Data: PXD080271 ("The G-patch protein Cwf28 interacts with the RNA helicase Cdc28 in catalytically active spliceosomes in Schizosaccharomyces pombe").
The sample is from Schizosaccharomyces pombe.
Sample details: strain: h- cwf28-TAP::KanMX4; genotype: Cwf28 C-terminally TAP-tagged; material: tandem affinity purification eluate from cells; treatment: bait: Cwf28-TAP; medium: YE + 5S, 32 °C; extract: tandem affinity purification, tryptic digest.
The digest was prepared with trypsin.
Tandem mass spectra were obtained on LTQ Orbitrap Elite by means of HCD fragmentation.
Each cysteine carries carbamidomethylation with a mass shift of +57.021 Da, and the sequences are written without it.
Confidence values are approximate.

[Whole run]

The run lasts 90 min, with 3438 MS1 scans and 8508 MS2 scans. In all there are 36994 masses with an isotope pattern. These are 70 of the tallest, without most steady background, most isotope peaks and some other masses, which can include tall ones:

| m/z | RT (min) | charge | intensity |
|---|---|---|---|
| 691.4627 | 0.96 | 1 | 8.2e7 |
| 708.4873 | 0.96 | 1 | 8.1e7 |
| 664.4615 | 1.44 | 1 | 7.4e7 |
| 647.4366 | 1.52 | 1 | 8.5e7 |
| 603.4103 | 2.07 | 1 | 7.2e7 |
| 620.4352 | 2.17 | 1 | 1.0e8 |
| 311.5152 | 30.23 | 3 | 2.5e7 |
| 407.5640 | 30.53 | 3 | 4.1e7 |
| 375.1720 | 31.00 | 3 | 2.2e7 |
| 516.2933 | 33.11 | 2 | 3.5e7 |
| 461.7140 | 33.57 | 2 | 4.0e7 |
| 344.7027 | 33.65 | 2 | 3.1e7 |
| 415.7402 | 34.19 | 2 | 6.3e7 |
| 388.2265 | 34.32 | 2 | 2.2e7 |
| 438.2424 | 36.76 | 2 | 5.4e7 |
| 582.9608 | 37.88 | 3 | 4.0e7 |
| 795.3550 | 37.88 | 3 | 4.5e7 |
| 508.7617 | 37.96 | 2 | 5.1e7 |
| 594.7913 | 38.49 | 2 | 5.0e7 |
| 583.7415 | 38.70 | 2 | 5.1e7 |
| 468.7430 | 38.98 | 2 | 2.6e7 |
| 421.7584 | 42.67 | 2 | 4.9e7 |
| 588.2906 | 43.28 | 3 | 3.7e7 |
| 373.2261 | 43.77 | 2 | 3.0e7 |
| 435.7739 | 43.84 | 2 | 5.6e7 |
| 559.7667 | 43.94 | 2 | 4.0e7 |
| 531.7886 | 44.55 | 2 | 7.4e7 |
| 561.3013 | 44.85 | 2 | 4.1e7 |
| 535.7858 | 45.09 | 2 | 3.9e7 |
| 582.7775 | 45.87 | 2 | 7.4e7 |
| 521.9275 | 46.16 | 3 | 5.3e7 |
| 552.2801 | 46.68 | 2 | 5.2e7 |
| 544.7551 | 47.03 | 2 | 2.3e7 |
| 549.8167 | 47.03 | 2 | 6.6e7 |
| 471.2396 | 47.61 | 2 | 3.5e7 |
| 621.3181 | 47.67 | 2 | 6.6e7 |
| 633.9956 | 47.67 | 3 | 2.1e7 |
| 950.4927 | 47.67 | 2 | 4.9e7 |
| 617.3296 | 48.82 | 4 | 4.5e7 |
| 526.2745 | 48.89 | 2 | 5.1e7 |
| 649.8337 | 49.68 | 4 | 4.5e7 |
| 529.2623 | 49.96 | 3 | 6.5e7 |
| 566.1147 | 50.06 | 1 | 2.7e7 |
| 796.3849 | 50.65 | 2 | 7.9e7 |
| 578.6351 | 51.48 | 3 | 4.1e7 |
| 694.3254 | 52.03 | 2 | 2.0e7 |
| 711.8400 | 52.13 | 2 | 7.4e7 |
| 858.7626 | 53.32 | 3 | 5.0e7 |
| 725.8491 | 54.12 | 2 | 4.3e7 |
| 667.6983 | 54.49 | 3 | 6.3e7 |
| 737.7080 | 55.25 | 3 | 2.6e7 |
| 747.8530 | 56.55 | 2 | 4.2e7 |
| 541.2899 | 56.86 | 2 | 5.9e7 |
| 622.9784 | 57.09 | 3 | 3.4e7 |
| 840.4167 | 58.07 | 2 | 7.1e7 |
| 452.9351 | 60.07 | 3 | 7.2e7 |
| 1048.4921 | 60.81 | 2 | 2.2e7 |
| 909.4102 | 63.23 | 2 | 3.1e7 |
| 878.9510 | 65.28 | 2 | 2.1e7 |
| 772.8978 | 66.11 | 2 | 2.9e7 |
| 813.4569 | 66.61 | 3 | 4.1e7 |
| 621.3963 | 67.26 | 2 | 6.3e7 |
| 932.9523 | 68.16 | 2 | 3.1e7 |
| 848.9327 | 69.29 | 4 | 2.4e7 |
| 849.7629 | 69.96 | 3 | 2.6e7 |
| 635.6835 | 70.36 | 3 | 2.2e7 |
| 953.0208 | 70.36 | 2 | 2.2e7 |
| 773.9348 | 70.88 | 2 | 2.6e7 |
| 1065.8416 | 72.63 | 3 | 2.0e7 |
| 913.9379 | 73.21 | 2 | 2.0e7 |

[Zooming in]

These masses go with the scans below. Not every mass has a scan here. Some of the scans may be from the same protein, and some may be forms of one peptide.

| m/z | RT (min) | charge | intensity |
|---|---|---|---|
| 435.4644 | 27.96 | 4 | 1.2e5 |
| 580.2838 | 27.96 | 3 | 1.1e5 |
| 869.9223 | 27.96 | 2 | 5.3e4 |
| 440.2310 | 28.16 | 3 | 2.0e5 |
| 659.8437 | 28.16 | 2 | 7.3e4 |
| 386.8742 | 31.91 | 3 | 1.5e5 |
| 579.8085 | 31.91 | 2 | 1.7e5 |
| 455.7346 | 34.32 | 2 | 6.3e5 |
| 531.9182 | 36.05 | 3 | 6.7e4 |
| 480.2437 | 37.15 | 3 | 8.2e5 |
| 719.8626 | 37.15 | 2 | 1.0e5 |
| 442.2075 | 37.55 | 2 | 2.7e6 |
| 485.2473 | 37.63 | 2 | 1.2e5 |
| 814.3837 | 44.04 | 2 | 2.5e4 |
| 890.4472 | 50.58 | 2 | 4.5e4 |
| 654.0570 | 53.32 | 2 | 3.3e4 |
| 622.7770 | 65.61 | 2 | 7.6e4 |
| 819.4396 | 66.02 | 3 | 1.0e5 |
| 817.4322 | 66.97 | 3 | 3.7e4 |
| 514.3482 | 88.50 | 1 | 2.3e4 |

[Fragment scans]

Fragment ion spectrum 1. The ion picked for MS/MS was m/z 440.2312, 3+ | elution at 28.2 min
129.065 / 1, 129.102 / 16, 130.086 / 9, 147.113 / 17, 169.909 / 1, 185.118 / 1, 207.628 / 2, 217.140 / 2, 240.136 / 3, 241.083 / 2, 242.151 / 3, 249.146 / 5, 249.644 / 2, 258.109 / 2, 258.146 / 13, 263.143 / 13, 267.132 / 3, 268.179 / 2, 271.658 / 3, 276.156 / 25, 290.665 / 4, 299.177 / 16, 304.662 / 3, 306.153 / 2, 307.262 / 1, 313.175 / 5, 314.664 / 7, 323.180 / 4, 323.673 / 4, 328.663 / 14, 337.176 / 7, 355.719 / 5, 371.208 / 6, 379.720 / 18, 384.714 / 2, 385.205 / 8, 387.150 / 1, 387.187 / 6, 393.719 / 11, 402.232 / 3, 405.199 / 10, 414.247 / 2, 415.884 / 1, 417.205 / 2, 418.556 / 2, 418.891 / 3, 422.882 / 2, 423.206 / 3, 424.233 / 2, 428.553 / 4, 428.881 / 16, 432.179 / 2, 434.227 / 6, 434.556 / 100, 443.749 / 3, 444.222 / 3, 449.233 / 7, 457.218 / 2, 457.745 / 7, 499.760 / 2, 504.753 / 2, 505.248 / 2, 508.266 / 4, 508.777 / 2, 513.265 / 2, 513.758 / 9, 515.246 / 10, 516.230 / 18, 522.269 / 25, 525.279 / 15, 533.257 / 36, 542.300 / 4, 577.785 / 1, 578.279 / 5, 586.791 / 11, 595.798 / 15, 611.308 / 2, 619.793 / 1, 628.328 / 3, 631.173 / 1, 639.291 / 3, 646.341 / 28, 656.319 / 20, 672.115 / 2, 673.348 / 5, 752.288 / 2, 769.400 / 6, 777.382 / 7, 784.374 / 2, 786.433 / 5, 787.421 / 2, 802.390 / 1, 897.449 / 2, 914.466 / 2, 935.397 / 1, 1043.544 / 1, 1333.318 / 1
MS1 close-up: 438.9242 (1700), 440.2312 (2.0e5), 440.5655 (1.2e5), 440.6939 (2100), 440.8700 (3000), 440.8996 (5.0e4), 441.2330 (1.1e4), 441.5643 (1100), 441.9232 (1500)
Labelled peaks:
147.113 → y1 +K
276.156 → y2 +E
405.199 → y3 +E
533.257 → y4 +Q
267.132 → y4^2+
646.341 → y5 +L
323.673 → y5^2+
777.382 → y6 +M
595.798 → y9^2+ +REQ
414.247 → b3 +KRE
207.628 → b3^2+
542.300 → b4 +Q
271.658 → b4^2+
673.348 → b5 +M
337.176 → b5^2+
786.433 → b6 +L
393.719 → b6^2+
457.745 → b7^2+ +Q
522.269 → b8^2+ +E
586.791 → b9^2+ +E
129.102 → y1-H2O
130.086 → y1-NH3
258.146 → y2-H2O
387.187 → y3-H2O
515.246 → y4-H2O
516.230 → y4-NH3
628.328 → y5-H2O
444.222 → y7-H2O^2+
268.179 → b2-NH3
525.279 → b4-NH3
263.143 → b4-NH3^2+
656.319 → b5-NH3
328.663 → b5-NH3^2+
769.400 → b6-NH3
384.714 → b6-H2O^2+
385.205 → b6-NH3^2+
449.233 → b7-NH3^2+
513.265 → b8-H2O^2+
513.758 → b8-NH3^2+
577.785 → b9-H2O^2+
578.279 → b9-NH3^2+
434.227 → precursor-H2O^3+
434.556 → precursor-NH3^3+
242.151 → internal LQ
258.109 → internal EQ
387.150 → internal QEE
Peptide: KREQMLQEEK (prob. 0.99)
From: Pre-mRNA-splicing factor cwf15 (cwf15, P78794)

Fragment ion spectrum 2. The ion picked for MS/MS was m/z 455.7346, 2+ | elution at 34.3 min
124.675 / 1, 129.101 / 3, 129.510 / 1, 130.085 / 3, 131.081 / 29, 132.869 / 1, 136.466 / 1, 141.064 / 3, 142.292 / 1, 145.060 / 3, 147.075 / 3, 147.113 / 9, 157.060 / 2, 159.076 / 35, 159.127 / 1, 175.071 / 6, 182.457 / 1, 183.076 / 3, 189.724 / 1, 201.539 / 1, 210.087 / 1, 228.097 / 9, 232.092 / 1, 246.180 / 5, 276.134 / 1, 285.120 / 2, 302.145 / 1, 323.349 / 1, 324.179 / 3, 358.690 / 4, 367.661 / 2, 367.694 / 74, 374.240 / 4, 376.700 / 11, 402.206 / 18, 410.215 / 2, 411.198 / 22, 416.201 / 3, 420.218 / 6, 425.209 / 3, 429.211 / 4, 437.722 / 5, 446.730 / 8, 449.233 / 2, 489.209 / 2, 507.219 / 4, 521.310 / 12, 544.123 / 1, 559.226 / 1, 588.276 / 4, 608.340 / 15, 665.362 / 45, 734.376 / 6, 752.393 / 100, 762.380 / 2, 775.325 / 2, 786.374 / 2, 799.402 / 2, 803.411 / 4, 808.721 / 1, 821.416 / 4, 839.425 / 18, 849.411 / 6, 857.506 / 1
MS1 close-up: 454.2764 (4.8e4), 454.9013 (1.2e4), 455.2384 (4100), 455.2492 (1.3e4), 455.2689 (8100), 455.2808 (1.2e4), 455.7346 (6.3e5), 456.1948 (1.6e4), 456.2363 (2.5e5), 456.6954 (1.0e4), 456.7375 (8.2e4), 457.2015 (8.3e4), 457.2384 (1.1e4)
Labelled peaks:
147.113 → y1 +K
246.180 → y2 +V
374.240 → y3 +Q
521.310 → y4 +F
608.340 → y5 +S
665.362 → y6 +G
752.393 → y7 +S
376.700 → y7^2+
839.425 → y8 +S
420.218 → y8^2+
159.076 → b2 +AS
129.101 → y1-H2O
130.085 → y1-NH3
324.179 → y6-H2O^2+
734.376 → y7-H2O
367.694 → y7-H2O^2+
821.416 → y8-H2O
141.064 → b2-H2O
228.097 → b3-H2O
285.120 → b4-H2O
131.081 → a2
446.730 → precursor-H2O^2+
145.060 → internal SG
147.075 → internal SS-CO
157.060 → internal SS-H2O
175.071 → internal SS
232.092 → internal SSG
276.134 → internal FQ
Peptide: ASSGSFQVK (prob. 0.99)
From: Pre-mRNA-splicing factor cwf15 (cwf15, P78794)

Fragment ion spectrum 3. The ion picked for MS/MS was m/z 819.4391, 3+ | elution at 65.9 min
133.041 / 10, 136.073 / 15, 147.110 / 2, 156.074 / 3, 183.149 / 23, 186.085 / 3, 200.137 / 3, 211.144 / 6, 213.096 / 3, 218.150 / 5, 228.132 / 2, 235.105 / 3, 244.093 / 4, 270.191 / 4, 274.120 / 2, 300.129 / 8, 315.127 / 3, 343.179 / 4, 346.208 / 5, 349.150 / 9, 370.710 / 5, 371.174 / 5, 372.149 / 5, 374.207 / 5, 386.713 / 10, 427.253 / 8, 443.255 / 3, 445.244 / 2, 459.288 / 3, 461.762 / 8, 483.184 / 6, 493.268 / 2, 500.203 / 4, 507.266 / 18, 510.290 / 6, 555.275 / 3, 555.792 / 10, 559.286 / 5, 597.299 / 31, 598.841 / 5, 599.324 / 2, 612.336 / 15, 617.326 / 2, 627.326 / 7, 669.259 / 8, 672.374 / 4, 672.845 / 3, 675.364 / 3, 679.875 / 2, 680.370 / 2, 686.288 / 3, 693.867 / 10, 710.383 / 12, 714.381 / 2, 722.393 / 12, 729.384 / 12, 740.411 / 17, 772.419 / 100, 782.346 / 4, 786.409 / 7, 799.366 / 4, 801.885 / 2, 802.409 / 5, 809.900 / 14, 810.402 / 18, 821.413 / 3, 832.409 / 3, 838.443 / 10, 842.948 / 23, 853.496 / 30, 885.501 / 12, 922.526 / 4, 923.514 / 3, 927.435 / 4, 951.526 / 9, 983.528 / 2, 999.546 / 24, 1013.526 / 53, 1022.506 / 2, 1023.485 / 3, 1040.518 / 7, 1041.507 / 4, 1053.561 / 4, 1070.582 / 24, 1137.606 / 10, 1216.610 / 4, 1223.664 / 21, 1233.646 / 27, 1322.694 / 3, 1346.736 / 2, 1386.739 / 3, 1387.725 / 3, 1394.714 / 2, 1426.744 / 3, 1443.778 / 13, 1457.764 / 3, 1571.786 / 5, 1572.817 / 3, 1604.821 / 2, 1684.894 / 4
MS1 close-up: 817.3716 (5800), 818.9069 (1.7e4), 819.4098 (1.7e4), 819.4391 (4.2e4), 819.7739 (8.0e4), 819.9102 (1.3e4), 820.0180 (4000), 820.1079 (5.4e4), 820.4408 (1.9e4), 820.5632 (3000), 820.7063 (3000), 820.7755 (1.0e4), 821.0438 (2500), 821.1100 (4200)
Labelled peaks: -
Peptide: no confident match

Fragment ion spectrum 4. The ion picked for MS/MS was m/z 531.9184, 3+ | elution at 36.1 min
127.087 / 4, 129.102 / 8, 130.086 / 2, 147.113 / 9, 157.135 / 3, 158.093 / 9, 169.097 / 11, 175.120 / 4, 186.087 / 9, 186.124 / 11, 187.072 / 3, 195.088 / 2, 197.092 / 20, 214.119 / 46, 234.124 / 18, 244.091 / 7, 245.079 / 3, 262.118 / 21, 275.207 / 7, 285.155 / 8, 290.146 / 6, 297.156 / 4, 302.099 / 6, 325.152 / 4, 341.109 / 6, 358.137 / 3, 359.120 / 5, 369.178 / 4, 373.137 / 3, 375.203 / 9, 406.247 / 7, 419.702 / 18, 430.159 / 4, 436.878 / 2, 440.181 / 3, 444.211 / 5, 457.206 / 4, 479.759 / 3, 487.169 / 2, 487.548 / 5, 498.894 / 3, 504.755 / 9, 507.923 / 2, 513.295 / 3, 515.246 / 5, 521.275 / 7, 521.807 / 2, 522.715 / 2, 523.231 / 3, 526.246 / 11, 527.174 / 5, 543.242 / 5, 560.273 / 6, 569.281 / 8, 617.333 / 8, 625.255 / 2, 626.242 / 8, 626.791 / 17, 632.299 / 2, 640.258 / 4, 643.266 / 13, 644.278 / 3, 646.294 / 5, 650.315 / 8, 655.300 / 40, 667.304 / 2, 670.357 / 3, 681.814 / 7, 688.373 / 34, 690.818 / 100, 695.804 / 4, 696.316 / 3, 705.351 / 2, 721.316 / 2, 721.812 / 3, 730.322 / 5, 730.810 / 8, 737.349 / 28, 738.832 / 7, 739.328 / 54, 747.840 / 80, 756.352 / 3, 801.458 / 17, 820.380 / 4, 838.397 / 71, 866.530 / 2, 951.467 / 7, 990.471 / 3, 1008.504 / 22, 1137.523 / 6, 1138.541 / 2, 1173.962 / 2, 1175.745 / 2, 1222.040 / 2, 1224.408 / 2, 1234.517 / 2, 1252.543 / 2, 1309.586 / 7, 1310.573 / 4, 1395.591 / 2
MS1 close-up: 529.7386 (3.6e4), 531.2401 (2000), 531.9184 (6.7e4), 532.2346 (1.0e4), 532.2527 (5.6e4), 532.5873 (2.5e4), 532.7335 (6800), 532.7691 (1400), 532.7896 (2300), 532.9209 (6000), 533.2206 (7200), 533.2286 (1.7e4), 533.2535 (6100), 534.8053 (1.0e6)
Labelled peaks:
147.113 → y1 +K
275.207 → y2 +K
406.247 → y3 +M
521.275 → y4 +D
650.315 → y5 +E
737.349 → y6 +S
369.178 → y6^2+
838.397 → y7 +T
419.702 → y7^2+
1008.504 → y9 +GI
504.755 → y9^2+
569.281 → y10^2+ +E
626.791 → y11^2+ +D
1309.586 → y12 +G
655.300 → y12^2+
690.818 → y13^2+ +A
747.840 → y14^2+ +N
498.894 → y14^3+
214.119 → b2 +VN
285.155 → b3 +A
457.206 → b5 +GD
643.266 → b7 +EG
756.352 → b8 +I
129.102 → y1-H2O
130.086 → y1-NH3
820.380 → y7-H2O
560.273 → y10-H2O^2+
646.294 → y12-H2O^2+
681.814 → y13-H2O^2+
738.832 → y14-H2O^2+
197.092 → b2-NH3
325.152 → b4-NH3
440.181 → b5-NH3
625.255 → b7-H2O
626.242 → b7-NH3
739.328 → b8-NH3
186.124 → a2
526.246 → precursor-NH3^3+
158.093 → internal NA-CO
186.087 → internal NA
187.072 → internal EG
244.091 → internal AGD
245.079 → internal DE
302.099 → internal GDE
358.137 → internal NAGD
359.120 → internal GDEG
373.137 → internal AGDE
Peptide: VNAGDEGITSEDMKK (prob. 0.99)
From: Iron-sulfur cluster biogenesis chaperone, mitochondrial (ssc1, P22774)

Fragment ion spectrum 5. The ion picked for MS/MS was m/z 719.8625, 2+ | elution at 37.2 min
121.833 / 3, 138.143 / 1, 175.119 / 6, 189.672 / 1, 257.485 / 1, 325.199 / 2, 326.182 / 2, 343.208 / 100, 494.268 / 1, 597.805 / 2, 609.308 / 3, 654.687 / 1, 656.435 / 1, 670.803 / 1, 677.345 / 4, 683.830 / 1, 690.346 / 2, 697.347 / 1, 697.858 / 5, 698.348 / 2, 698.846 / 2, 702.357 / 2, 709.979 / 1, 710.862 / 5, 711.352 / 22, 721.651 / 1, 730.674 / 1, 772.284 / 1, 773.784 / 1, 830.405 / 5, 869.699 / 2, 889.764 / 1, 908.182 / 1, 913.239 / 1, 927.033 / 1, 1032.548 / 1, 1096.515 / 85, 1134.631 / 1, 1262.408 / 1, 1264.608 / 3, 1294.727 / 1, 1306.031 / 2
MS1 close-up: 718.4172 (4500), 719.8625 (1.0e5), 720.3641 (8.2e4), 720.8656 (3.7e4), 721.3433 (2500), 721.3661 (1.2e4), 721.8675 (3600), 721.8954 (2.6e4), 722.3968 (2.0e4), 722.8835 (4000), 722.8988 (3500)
Labelled peaks:
175.119 → y1 +R
343.208 → y3 +PA
830.405 → y7
597.805 → y10^2+ +AHR
609.308 → b5
1096.515 → b9
1264.608 → b11 +PA
325.199 → y3-H2O
326.182 → y3-NH3
710.862 → precursor-H2O^2+
711.352 → precursor-NH3^2+
Peptide: (+42.01)-TTAHRPQFDPAR (prob. 0.90)
From: Pre-mRNA-splicing factor cwf15 (cwf15, P78794)

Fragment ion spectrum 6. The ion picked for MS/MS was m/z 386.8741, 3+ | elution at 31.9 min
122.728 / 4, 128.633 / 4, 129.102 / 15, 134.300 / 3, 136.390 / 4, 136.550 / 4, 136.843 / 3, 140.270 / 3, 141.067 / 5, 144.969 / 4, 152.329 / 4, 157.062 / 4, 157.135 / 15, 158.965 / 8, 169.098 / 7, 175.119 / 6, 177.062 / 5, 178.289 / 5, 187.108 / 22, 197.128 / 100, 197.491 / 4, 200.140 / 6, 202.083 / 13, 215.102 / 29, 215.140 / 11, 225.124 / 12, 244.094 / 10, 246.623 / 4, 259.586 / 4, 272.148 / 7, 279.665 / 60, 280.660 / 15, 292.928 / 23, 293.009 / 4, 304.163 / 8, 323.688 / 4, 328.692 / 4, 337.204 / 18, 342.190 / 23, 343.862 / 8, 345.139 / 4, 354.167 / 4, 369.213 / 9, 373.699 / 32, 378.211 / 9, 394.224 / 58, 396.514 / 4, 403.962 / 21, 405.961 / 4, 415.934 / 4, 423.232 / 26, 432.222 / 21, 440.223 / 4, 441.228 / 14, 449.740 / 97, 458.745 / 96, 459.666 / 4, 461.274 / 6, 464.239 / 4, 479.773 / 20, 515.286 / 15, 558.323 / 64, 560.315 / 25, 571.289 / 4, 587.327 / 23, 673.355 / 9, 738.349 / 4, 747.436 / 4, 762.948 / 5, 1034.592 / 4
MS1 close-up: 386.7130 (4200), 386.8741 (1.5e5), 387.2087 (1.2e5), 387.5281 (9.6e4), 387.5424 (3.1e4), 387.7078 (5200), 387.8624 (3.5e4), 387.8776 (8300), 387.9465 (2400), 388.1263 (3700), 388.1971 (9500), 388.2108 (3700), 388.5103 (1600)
Labelled peaks:
175.119 → y1 +R
304.163 → y2 +E
432.222 → y3 +Q
560.315 → y4 +K
280.660 → y4^2+
337.204 → y5^2+ +I
394.224 → y6^2+ +N
458.745 → y7^2+ +E
515.286 → y8^2+ +L
343.862 → y8^3+
272.148 → y4-NH3^2+
328.692 → y5-NH3^2+
449.740 → y7-H2O^2+
225.124 → b2-H2O
354.167 → b3-H2O
215.140 → a2
Peptide: ELENIKQER (prob. 0.99)
From: Pre-mRNA-splicing factor cwf15 (cwf15, P78794)

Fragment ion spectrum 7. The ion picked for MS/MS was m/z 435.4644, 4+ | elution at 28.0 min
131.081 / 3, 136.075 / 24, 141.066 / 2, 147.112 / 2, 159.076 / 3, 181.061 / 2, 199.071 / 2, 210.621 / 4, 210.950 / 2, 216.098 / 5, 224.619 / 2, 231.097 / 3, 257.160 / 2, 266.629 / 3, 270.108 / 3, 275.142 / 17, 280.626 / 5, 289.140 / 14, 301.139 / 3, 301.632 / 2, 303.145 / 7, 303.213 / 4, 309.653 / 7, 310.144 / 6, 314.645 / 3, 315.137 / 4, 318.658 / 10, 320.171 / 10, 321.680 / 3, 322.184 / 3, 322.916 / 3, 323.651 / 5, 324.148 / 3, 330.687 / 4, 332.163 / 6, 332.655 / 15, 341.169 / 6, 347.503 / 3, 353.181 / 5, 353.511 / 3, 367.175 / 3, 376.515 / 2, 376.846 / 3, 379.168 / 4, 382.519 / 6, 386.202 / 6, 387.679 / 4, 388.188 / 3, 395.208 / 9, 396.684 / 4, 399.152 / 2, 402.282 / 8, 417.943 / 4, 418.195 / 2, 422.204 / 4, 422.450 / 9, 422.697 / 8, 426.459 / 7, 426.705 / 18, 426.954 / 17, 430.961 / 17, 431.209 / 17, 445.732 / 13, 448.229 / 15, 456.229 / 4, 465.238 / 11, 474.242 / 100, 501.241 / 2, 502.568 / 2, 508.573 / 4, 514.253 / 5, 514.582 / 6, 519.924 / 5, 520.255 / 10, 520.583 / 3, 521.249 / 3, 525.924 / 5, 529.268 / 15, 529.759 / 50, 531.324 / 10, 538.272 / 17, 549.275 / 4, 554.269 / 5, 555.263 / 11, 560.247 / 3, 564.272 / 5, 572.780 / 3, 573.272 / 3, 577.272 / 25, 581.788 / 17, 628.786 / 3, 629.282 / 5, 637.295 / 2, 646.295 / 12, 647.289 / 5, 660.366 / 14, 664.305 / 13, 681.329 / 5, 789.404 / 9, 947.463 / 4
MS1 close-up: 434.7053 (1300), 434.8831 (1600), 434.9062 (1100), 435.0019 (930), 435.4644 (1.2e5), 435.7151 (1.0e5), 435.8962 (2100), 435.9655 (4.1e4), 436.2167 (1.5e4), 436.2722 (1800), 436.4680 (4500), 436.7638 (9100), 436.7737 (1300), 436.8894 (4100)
Labelled peaks:
147.112 → y1 +K
303.213 → y2 +R
402.282 → y3 +V
531.324 → y4 +E
660.366 → y5 +E
330.687 → y5^2+
789.404 → y6 +E
395.208 → y6^2+
445.732 → y7^2+ +T
474.242 → y8^2+ +G
538.272 → y9^2+ +Q
581.788 → y10^2+ +S
431.209 → y11^3+ +E
525.924 → y13^3+ +RQ
320.171 → b2 +YR
448.229 → b3 +Q
224.619 → b3^2+
577.272 → b4 +E
289.140 → b4^2+
664.305 → b5 +S
332.655 → b5^2+
396.684 → b6^2+ +Q
257.160 → y4-H2O^2+
321.680 → y5-H2O^2+
386.202 → y6-H2O^2+
465.238 → y8-H2O^2+
529.268 → y9-H2O^2+
529.759 → y9-NH3^2+
572.780 → y10-H2O^2+
573.272 → y10-NH3^2+
303.145 → b2-NH3
560.247 → b4-NH3
280.626 → b4-NH3^2+
646.295 → b5-H2O
323.651 → b5-H2O^2+
387.679 → b6-H2O^2+
549.275 → a4
430.961 → precursor-H2O^4+
131.081 → internal GT-CO
141.066 → internal GT-H2O
159.076 → internal GT
216.098 → internal SQ
231.097 → internal TE
501.241 → internal RQES
136.075 → imm(Y)
Peptide: YRQESQGTEEEVRK (prob. 0.99)
From: Pre-mRNA-splicing factor cwf15 (cwf15, P78794)

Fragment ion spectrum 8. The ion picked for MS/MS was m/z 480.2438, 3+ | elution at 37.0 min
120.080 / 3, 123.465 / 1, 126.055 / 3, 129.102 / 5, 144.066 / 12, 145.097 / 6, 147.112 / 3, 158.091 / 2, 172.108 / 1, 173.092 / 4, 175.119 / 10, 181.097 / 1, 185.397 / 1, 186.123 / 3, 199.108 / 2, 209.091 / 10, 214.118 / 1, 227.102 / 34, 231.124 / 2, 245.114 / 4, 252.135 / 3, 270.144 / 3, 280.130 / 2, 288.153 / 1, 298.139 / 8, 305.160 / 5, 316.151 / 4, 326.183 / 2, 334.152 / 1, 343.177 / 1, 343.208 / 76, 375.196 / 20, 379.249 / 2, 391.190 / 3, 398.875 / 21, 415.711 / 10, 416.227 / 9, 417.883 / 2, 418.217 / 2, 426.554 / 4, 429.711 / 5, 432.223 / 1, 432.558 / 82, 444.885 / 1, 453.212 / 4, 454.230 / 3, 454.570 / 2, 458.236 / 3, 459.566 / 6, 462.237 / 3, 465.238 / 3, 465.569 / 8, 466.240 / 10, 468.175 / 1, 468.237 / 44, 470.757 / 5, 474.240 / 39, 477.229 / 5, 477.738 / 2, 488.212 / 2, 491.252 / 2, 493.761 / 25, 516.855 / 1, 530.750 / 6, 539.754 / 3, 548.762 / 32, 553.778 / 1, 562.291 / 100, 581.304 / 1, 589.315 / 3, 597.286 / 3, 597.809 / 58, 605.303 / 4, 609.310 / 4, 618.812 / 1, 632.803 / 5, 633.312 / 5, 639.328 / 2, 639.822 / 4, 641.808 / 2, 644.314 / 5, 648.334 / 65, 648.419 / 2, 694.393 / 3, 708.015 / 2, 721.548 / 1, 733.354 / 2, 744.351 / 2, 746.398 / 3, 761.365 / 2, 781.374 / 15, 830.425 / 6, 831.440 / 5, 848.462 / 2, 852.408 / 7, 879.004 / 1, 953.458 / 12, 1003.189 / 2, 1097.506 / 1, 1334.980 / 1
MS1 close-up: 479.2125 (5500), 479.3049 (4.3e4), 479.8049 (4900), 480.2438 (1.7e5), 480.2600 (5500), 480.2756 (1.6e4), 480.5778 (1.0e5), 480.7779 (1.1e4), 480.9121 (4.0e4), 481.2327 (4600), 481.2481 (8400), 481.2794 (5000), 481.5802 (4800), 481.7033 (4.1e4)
Same neutral mass as scan 5, in a different charge state and at about the same time. Recurring here: scan 5's b5, y1, y3 and y10^2+.
Labelled peaks:
175.119 → y1 +R
343.208 → y3 +PA
172.108 → y3^2+
458.236 → y4 +D
605.303 → y5 +F
415.711 → y7^2+ +PQ
493.761 → y8^2+ +R
562.291 → y9^2+ +H
375.196 → y9^3+
597.809 → y10^2+ +A
398.875 → y10^3+
648.334 → y11^2+ +T
432.558 → y11^3+
144.066 → b1 +(+42.01)-T
245.114 → b2 +T
316.151 → b3 +A
453.212 → b4 +H
609.310 → b5 +R
305.160 → b5^2+
491.252 → b8^2+ +PQF
548.762 → b9^2+ +D
597.286 → b10^2+ +P
632.803 → b11^2+ +A
158.091 → y1-NH3
326.183 → y3-NH3
553.778 → y9-NH3^2+
639.328 → y11-H2O^2+
639.822 → y11-NH3^2+
227.102 → b2-H2O
298.139 → b3-H2O
539.754 → b9-H2O^2+
288.153 → a3
474.240 → precursor-H2O^3+
145.097 → internal TA-CO
173.092 → internal TA
488.212 → internal PQFD
120.080 → imm(F)
Peptide: (+42.01)-TTAHRPQFDPAR (prob. 0.99)
From: Pre-mRNA-splicing factor cwf15 (cwf15, P78794)

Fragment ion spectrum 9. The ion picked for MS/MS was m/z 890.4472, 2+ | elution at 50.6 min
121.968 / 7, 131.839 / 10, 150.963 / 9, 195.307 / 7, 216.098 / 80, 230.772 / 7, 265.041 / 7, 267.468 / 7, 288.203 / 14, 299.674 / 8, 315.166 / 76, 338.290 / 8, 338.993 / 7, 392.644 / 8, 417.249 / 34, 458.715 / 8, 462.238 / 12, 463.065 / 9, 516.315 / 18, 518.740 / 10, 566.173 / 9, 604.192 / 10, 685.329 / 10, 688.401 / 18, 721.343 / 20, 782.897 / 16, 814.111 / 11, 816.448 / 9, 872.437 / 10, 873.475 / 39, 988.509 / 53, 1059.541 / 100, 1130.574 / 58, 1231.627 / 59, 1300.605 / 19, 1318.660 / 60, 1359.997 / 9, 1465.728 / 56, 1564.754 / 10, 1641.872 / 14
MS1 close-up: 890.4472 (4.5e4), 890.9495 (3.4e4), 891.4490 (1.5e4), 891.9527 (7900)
Labelled peaks:
288.203 → y2 +IR
417.249 → y3 +E
516.315 → y4 +V
688.401 → y6 +TA
816.448 → y7 +Q
873.475 → y8 +G
988.509 → y9 +D
1059.541 → y10 +A
1130.574 → y11 +A
1231.627 → y12 +T
1318.660 → y13 +S
1465.728 → y14 +F
782.897 → y15^2+ +V
216.098 → b2 +SQ
315.166 → b3 +V
462.238 → b4 +F
721.343 → b7 +STA
Peptide: SQVFSTAADGQTAVEIR (prob. 0.99)
From: Iron-sulfur cluster biogenesis chaperone, mitochondrial (ssc1, P22774)

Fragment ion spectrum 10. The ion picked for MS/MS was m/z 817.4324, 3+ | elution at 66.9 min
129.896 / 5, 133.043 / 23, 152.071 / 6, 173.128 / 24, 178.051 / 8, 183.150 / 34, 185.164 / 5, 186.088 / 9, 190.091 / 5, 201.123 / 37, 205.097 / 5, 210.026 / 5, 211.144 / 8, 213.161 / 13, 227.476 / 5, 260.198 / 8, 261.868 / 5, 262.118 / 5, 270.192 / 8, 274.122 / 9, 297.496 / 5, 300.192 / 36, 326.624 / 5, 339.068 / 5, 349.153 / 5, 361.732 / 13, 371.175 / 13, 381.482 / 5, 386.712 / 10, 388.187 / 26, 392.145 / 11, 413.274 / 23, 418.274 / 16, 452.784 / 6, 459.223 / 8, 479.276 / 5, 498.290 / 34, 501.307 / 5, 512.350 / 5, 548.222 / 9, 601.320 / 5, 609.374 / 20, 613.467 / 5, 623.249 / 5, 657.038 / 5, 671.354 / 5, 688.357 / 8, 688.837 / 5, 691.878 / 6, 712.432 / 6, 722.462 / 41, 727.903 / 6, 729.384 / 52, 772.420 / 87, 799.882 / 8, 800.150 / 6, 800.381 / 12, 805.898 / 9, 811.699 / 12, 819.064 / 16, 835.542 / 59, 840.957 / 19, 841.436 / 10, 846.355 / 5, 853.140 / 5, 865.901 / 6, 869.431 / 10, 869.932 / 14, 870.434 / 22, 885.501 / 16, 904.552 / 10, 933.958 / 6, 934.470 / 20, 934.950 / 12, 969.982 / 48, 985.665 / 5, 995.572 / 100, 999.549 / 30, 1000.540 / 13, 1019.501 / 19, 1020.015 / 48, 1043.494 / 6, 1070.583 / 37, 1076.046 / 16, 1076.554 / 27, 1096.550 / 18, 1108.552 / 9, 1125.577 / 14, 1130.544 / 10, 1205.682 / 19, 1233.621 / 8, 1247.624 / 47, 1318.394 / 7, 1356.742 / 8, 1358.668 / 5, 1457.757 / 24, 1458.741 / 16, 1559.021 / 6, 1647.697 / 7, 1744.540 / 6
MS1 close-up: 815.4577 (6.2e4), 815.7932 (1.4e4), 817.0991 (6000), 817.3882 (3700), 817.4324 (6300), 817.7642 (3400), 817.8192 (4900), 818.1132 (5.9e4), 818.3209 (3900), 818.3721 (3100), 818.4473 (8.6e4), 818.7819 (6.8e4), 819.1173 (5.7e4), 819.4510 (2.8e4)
Labelled peaks:
260.198 → y2 +IK
601.320 → y5 +PED
688.357 → y6 +S
805.898 → y14^2+
869.932 → y16^2+ +GA
969.982 → y18^2+ +AE
1019.501 → y19^2+ +V
1076.046 → y20^2+ +I
1125.577 → y21^2+ +V
201.123 → b2 +SI
300.192 → b3 +V
413.274 → b4 +I
512.350 → b5 +V
712.432 → b7 +AE
173.128 → a2
870.434 → y16^2+ 13C
1076.554 → y20^2+ 13C
Peptide: SIVIVAEGAIDSELN(+0.98)HISPEDIK (prob. 0.80)
From: ATP-dependent 6-phosphofructokinase (pfk1, O42938), if the peptide is right

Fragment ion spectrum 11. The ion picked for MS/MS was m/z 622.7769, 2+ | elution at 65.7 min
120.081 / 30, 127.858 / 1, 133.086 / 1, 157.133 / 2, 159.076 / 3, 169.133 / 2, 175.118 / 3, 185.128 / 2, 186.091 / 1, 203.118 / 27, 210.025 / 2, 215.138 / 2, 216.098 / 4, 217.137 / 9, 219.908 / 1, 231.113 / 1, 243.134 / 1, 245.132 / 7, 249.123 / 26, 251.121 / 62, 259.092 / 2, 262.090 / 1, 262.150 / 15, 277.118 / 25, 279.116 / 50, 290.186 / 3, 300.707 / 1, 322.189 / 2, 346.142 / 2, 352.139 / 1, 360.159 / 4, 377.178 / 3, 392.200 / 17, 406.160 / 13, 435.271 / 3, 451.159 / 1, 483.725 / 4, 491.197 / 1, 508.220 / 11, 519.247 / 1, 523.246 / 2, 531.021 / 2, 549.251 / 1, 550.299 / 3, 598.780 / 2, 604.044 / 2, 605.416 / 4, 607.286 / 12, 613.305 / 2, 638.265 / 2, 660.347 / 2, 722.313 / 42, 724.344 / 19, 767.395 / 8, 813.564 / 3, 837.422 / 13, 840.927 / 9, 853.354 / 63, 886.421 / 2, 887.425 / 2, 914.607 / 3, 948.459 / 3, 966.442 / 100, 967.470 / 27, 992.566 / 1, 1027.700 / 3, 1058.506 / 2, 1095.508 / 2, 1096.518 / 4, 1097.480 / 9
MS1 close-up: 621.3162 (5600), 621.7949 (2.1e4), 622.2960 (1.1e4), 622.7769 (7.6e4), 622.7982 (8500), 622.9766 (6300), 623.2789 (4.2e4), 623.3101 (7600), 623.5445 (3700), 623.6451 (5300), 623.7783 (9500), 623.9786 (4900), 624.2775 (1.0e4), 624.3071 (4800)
Labelled peaks:
175.118 → y1 +R
262.150 → y2 +S
377.178 → y3 +D
508.220 → y4 +M
607.286 → y5 +V
722.313 → y6 +D
853.354 → y7 +M
966.442 → y8 +L
483.725 → y8^2+
1097.480 → y9 +M
279.116 → b2 +FM
392.200 → b3 +L
523.246 → b4 +M
638.265 → b5 +D
491.197 → y4-NH3
251.121 → a2
217.137 → internal ML-CO
245.132 → internal ML
346.142 → internal MDV
360.159 → internal LMD
120.081 → imm(F)
Peptide: FMLMDVMDSR (prob. 0.99)
From: Eukaryotic translation initiation factor 4 gamma (tif471, Q10475)

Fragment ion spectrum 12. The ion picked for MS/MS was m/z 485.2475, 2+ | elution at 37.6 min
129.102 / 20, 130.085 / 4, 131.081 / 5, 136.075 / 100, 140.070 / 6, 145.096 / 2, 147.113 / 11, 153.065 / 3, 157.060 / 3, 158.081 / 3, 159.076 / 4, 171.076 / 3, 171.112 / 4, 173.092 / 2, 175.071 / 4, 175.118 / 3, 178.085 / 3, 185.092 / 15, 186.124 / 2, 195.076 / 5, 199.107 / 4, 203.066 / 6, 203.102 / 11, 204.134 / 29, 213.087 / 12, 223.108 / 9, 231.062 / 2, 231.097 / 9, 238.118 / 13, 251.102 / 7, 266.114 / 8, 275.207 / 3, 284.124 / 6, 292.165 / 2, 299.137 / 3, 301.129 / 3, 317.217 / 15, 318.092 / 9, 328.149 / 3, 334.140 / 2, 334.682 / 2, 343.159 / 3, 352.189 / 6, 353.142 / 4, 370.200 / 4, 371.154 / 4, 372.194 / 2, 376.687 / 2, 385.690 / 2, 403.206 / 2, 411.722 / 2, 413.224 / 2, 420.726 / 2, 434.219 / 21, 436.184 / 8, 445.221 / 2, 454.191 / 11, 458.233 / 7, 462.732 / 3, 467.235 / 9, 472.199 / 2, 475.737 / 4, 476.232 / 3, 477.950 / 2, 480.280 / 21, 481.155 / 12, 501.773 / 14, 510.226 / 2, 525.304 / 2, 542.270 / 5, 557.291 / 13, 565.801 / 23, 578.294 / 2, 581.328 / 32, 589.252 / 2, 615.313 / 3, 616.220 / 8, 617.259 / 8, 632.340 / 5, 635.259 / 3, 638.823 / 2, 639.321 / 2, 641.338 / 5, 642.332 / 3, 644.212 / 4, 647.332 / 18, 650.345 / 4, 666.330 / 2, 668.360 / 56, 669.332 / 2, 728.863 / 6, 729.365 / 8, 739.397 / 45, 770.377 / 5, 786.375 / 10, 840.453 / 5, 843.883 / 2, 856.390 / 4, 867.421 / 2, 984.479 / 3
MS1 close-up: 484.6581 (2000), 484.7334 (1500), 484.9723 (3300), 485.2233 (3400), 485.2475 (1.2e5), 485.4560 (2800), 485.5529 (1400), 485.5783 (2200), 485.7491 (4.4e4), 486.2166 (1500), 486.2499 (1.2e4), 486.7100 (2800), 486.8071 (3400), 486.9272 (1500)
Labelled peaks:
147.113 → y1 +K
204.134 → y2 +G
317.217 → y3 +L
480.280 → y4 +Y
581.328 → y5 +T
668.360 → y6 +S
334.682 → y6^2+
739.397 → y7 +A
370.200 → y7^2+
420.726 → y8^2+ +T
231.097 → b2 +ET
129.102 → y1-H2O
130.085 → y1-NH3
186.124 → y2-H2O
650.345 → y6-H2O
411.722 → y8-H2O^2+
213.087 → b2-H2O
284.124 → b3-H2O
371.154 → b4-H2O
472.199 → b5-H2O
635.259 → b6-H2O
203.102 → a2
131.081 → internal AS-CO
145.096 → internal TA-CO
159.076 → internal AS
171.112 → internal LG
173.092 → internal TA
136.075 → imm(Y)
Peptide: ETASTYLGK (prob. 0.99)
From: Iron-sulfur cluster biogenesis chaperone, mitochondrial (ssc1, P22774)

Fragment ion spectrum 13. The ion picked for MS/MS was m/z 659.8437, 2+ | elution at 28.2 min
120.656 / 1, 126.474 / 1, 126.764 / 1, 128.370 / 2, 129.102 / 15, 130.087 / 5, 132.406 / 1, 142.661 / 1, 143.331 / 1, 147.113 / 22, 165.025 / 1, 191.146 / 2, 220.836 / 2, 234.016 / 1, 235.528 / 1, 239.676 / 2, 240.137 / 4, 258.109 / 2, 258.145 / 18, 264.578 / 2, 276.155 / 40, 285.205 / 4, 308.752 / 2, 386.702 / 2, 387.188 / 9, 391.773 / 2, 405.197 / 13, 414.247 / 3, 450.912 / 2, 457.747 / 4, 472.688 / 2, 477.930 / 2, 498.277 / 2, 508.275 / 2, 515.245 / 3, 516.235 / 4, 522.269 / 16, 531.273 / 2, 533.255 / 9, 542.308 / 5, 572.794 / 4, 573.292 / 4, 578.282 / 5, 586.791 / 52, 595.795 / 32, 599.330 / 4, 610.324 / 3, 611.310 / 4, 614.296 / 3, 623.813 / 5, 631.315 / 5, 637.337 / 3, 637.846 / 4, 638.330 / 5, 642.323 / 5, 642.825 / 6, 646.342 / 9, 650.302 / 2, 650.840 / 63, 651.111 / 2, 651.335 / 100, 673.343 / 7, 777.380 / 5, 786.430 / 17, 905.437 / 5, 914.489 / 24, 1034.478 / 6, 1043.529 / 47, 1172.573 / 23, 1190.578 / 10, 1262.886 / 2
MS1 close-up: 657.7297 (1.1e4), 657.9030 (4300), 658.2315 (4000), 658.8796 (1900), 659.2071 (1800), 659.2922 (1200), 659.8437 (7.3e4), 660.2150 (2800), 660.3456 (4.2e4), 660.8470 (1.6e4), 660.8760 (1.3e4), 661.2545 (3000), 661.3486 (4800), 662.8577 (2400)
Same neutral mass as scan 1, in a different charge state and at about the same time. The peaks in common include that scan's b9^2+, y1, y2, y3, y4, y5, y6 and y9^2+.
Labelled peaks:
147.113 → y1 +K
276.155 → y2 +E
405.197 → y3 +E
533.255 → y4 +Q
646.342 → y5 +L
777.380 → y6 +M
905.437 → y7 +Q
1034.478 → y8 +E
1190.578 → y9 +R
595.795 → y9^2+
285.205 → b2 +KR
414.247 → b3 +E
542.308 → b4 +Q
673.343 → b5 +M
786.430 → b6 +L
914.489 → b7 +Q
457.747 → b7^2+
1043.529 → b8 +E
522.269 → b8^2+
1172.573 → b9 +E
586.791 → b9^2+
129.102 → y1-H2O
130.087 → y1-NH3
258.145 → y2-H2O
387.188 → y3-H2O
515.245 → y4-H2O
516.235 → y4-NH3
578.282 → b9-NH3^2+
650.840 → precursor-H2O^2+
651.335 → precursor-NH3^2+
258.109 → internal EQ
Peptide: KREQMLQEEK (prob. 0.99)
From: Pre-mRNA-splicing factor cwf15 (cwf15, P78794)

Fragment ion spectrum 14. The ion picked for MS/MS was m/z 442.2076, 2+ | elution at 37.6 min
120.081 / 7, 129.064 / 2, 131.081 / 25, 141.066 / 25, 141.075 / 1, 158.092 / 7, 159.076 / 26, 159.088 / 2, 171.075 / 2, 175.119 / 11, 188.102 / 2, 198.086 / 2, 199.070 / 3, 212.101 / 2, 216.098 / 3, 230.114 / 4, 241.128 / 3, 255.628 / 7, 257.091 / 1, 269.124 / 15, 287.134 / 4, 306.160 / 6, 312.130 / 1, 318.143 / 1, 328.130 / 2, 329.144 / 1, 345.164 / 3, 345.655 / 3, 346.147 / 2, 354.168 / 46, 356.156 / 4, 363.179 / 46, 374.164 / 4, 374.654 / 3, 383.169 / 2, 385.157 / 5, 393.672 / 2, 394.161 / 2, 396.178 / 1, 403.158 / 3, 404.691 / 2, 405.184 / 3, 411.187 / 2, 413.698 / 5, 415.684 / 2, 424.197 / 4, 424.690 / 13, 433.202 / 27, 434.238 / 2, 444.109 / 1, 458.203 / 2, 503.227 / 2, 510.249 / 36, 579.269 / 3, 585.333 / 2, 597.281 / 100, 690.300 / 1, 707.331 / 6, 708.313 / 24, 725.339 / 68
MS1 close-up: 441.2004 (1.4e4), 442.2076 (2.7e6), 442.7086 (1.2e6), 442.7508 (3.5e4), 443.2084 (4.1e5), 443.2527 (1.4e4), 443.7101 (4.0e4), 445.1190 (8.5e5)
Labelled peaks:
175.119 → y1 +R
306.160 → y2 +M
363.179 → y3 +G
510.249 → y4 +F
255.628 → y4^2+
597.281 → y5 +S
725.339 → y6 +Q
413.698 → y7^2+ +T
159.076 → b2 +GT
287.134 → b3 +Q
374.164 → b4 +S
158.092 → y1-NH3
579.269 → y5-H2O
707.331 → y6-H2O
708.313 → y6-NH3
354.168 → y6-H2O^2+
404.691 → y7-H2O^2+
405.184 → y7-NH3^2+
141.066 → b2-H2O
269.124 → b3-H2O
356.156 → b4-H2O
503.227 → b5-H2O
131.081 → a2
433.202 → precursor-H2O^2+
188.102 → internal QS-CO
198.086 → internal QS-H2O
212.101 → internal TQ-H2O
216.098 → internal QS
230.114 → internal TQ
120.081 → imm(F)
Peptide: GTQSFGMR (prob. 0.99)
From: Large ribosomal subunit protein eL37B (rpl3702, P05733) (or a close relative)

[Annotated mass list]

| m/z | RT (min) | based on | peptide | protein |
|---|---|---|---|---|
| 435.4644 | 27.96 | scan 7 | YRQESQGTEEEVRK | cwf15 |
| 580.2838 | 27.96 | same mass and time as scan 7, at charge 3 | YRQESQGTEEEVRK | cwf15 |
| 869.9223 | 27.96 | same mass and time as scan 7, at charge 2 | YRQESQGTEEEVRK | cwf15 |
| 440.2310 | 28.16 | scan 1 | KREQMLQEEK | cwf15 |
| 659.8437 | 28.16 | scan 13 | KREQMLQEEK | cwf15 |
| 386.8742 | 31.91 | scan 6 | ELENIKQER | cwf15 |
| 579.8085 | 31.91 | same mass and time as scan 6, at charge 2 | ELENIKQER | cwf15 |
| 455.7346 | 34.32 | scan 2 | ASSGSFQVK | cwf15 |
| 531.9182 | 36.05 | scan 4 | VNAGDEGITSEDMKK | ssc1 |
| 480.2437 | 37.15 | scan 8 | (+42.01)-TTAHRPQFDPAR | cwf15 |
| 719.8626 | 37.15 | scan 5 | (+42.01)-TTAHRPQFDPAR | cwf15 |
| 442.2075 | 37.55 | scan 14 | GTQSFGMR | rpl3702 (or a close relative) |
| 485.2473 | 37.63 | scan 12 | ETASTYLGK | ssc1 |
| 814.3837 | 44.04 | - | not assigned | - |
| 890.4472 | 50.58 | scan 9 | SQVFSTAADGQTAVEIR | ssc1 |
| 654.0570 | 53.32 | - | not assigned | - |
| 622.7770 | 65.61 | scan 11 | FMLMDVMDSR | tif471 |
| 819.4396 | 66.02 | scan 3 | not assigned | - |
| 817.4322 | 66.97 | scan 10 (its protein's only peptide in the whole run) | SIVIVAEGAIDSELN(+0.98)HISPEDIK (uncertain) | pfk1, if the peptide is right (rests on one peptide) |
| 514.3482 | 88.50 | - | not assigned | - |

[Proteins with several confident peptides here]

- Scans 1, 2, 5, 6, 7, 8 and 13: 5 peptides of Pre-mRNA-splicing factor cwf15 (cwf15, P78794). These scans cover residues 2-13, 37-50, 173-191 and 214-222 of its 265 residues.
- Scans 4, 9 and 12: 3 peptides of Iron-sulfur cluster biogenesis chaperone, mitochondrial (ssc1, P22774). These scans cover residues 173-181, 466-482 and 622-636 of its 674 residues.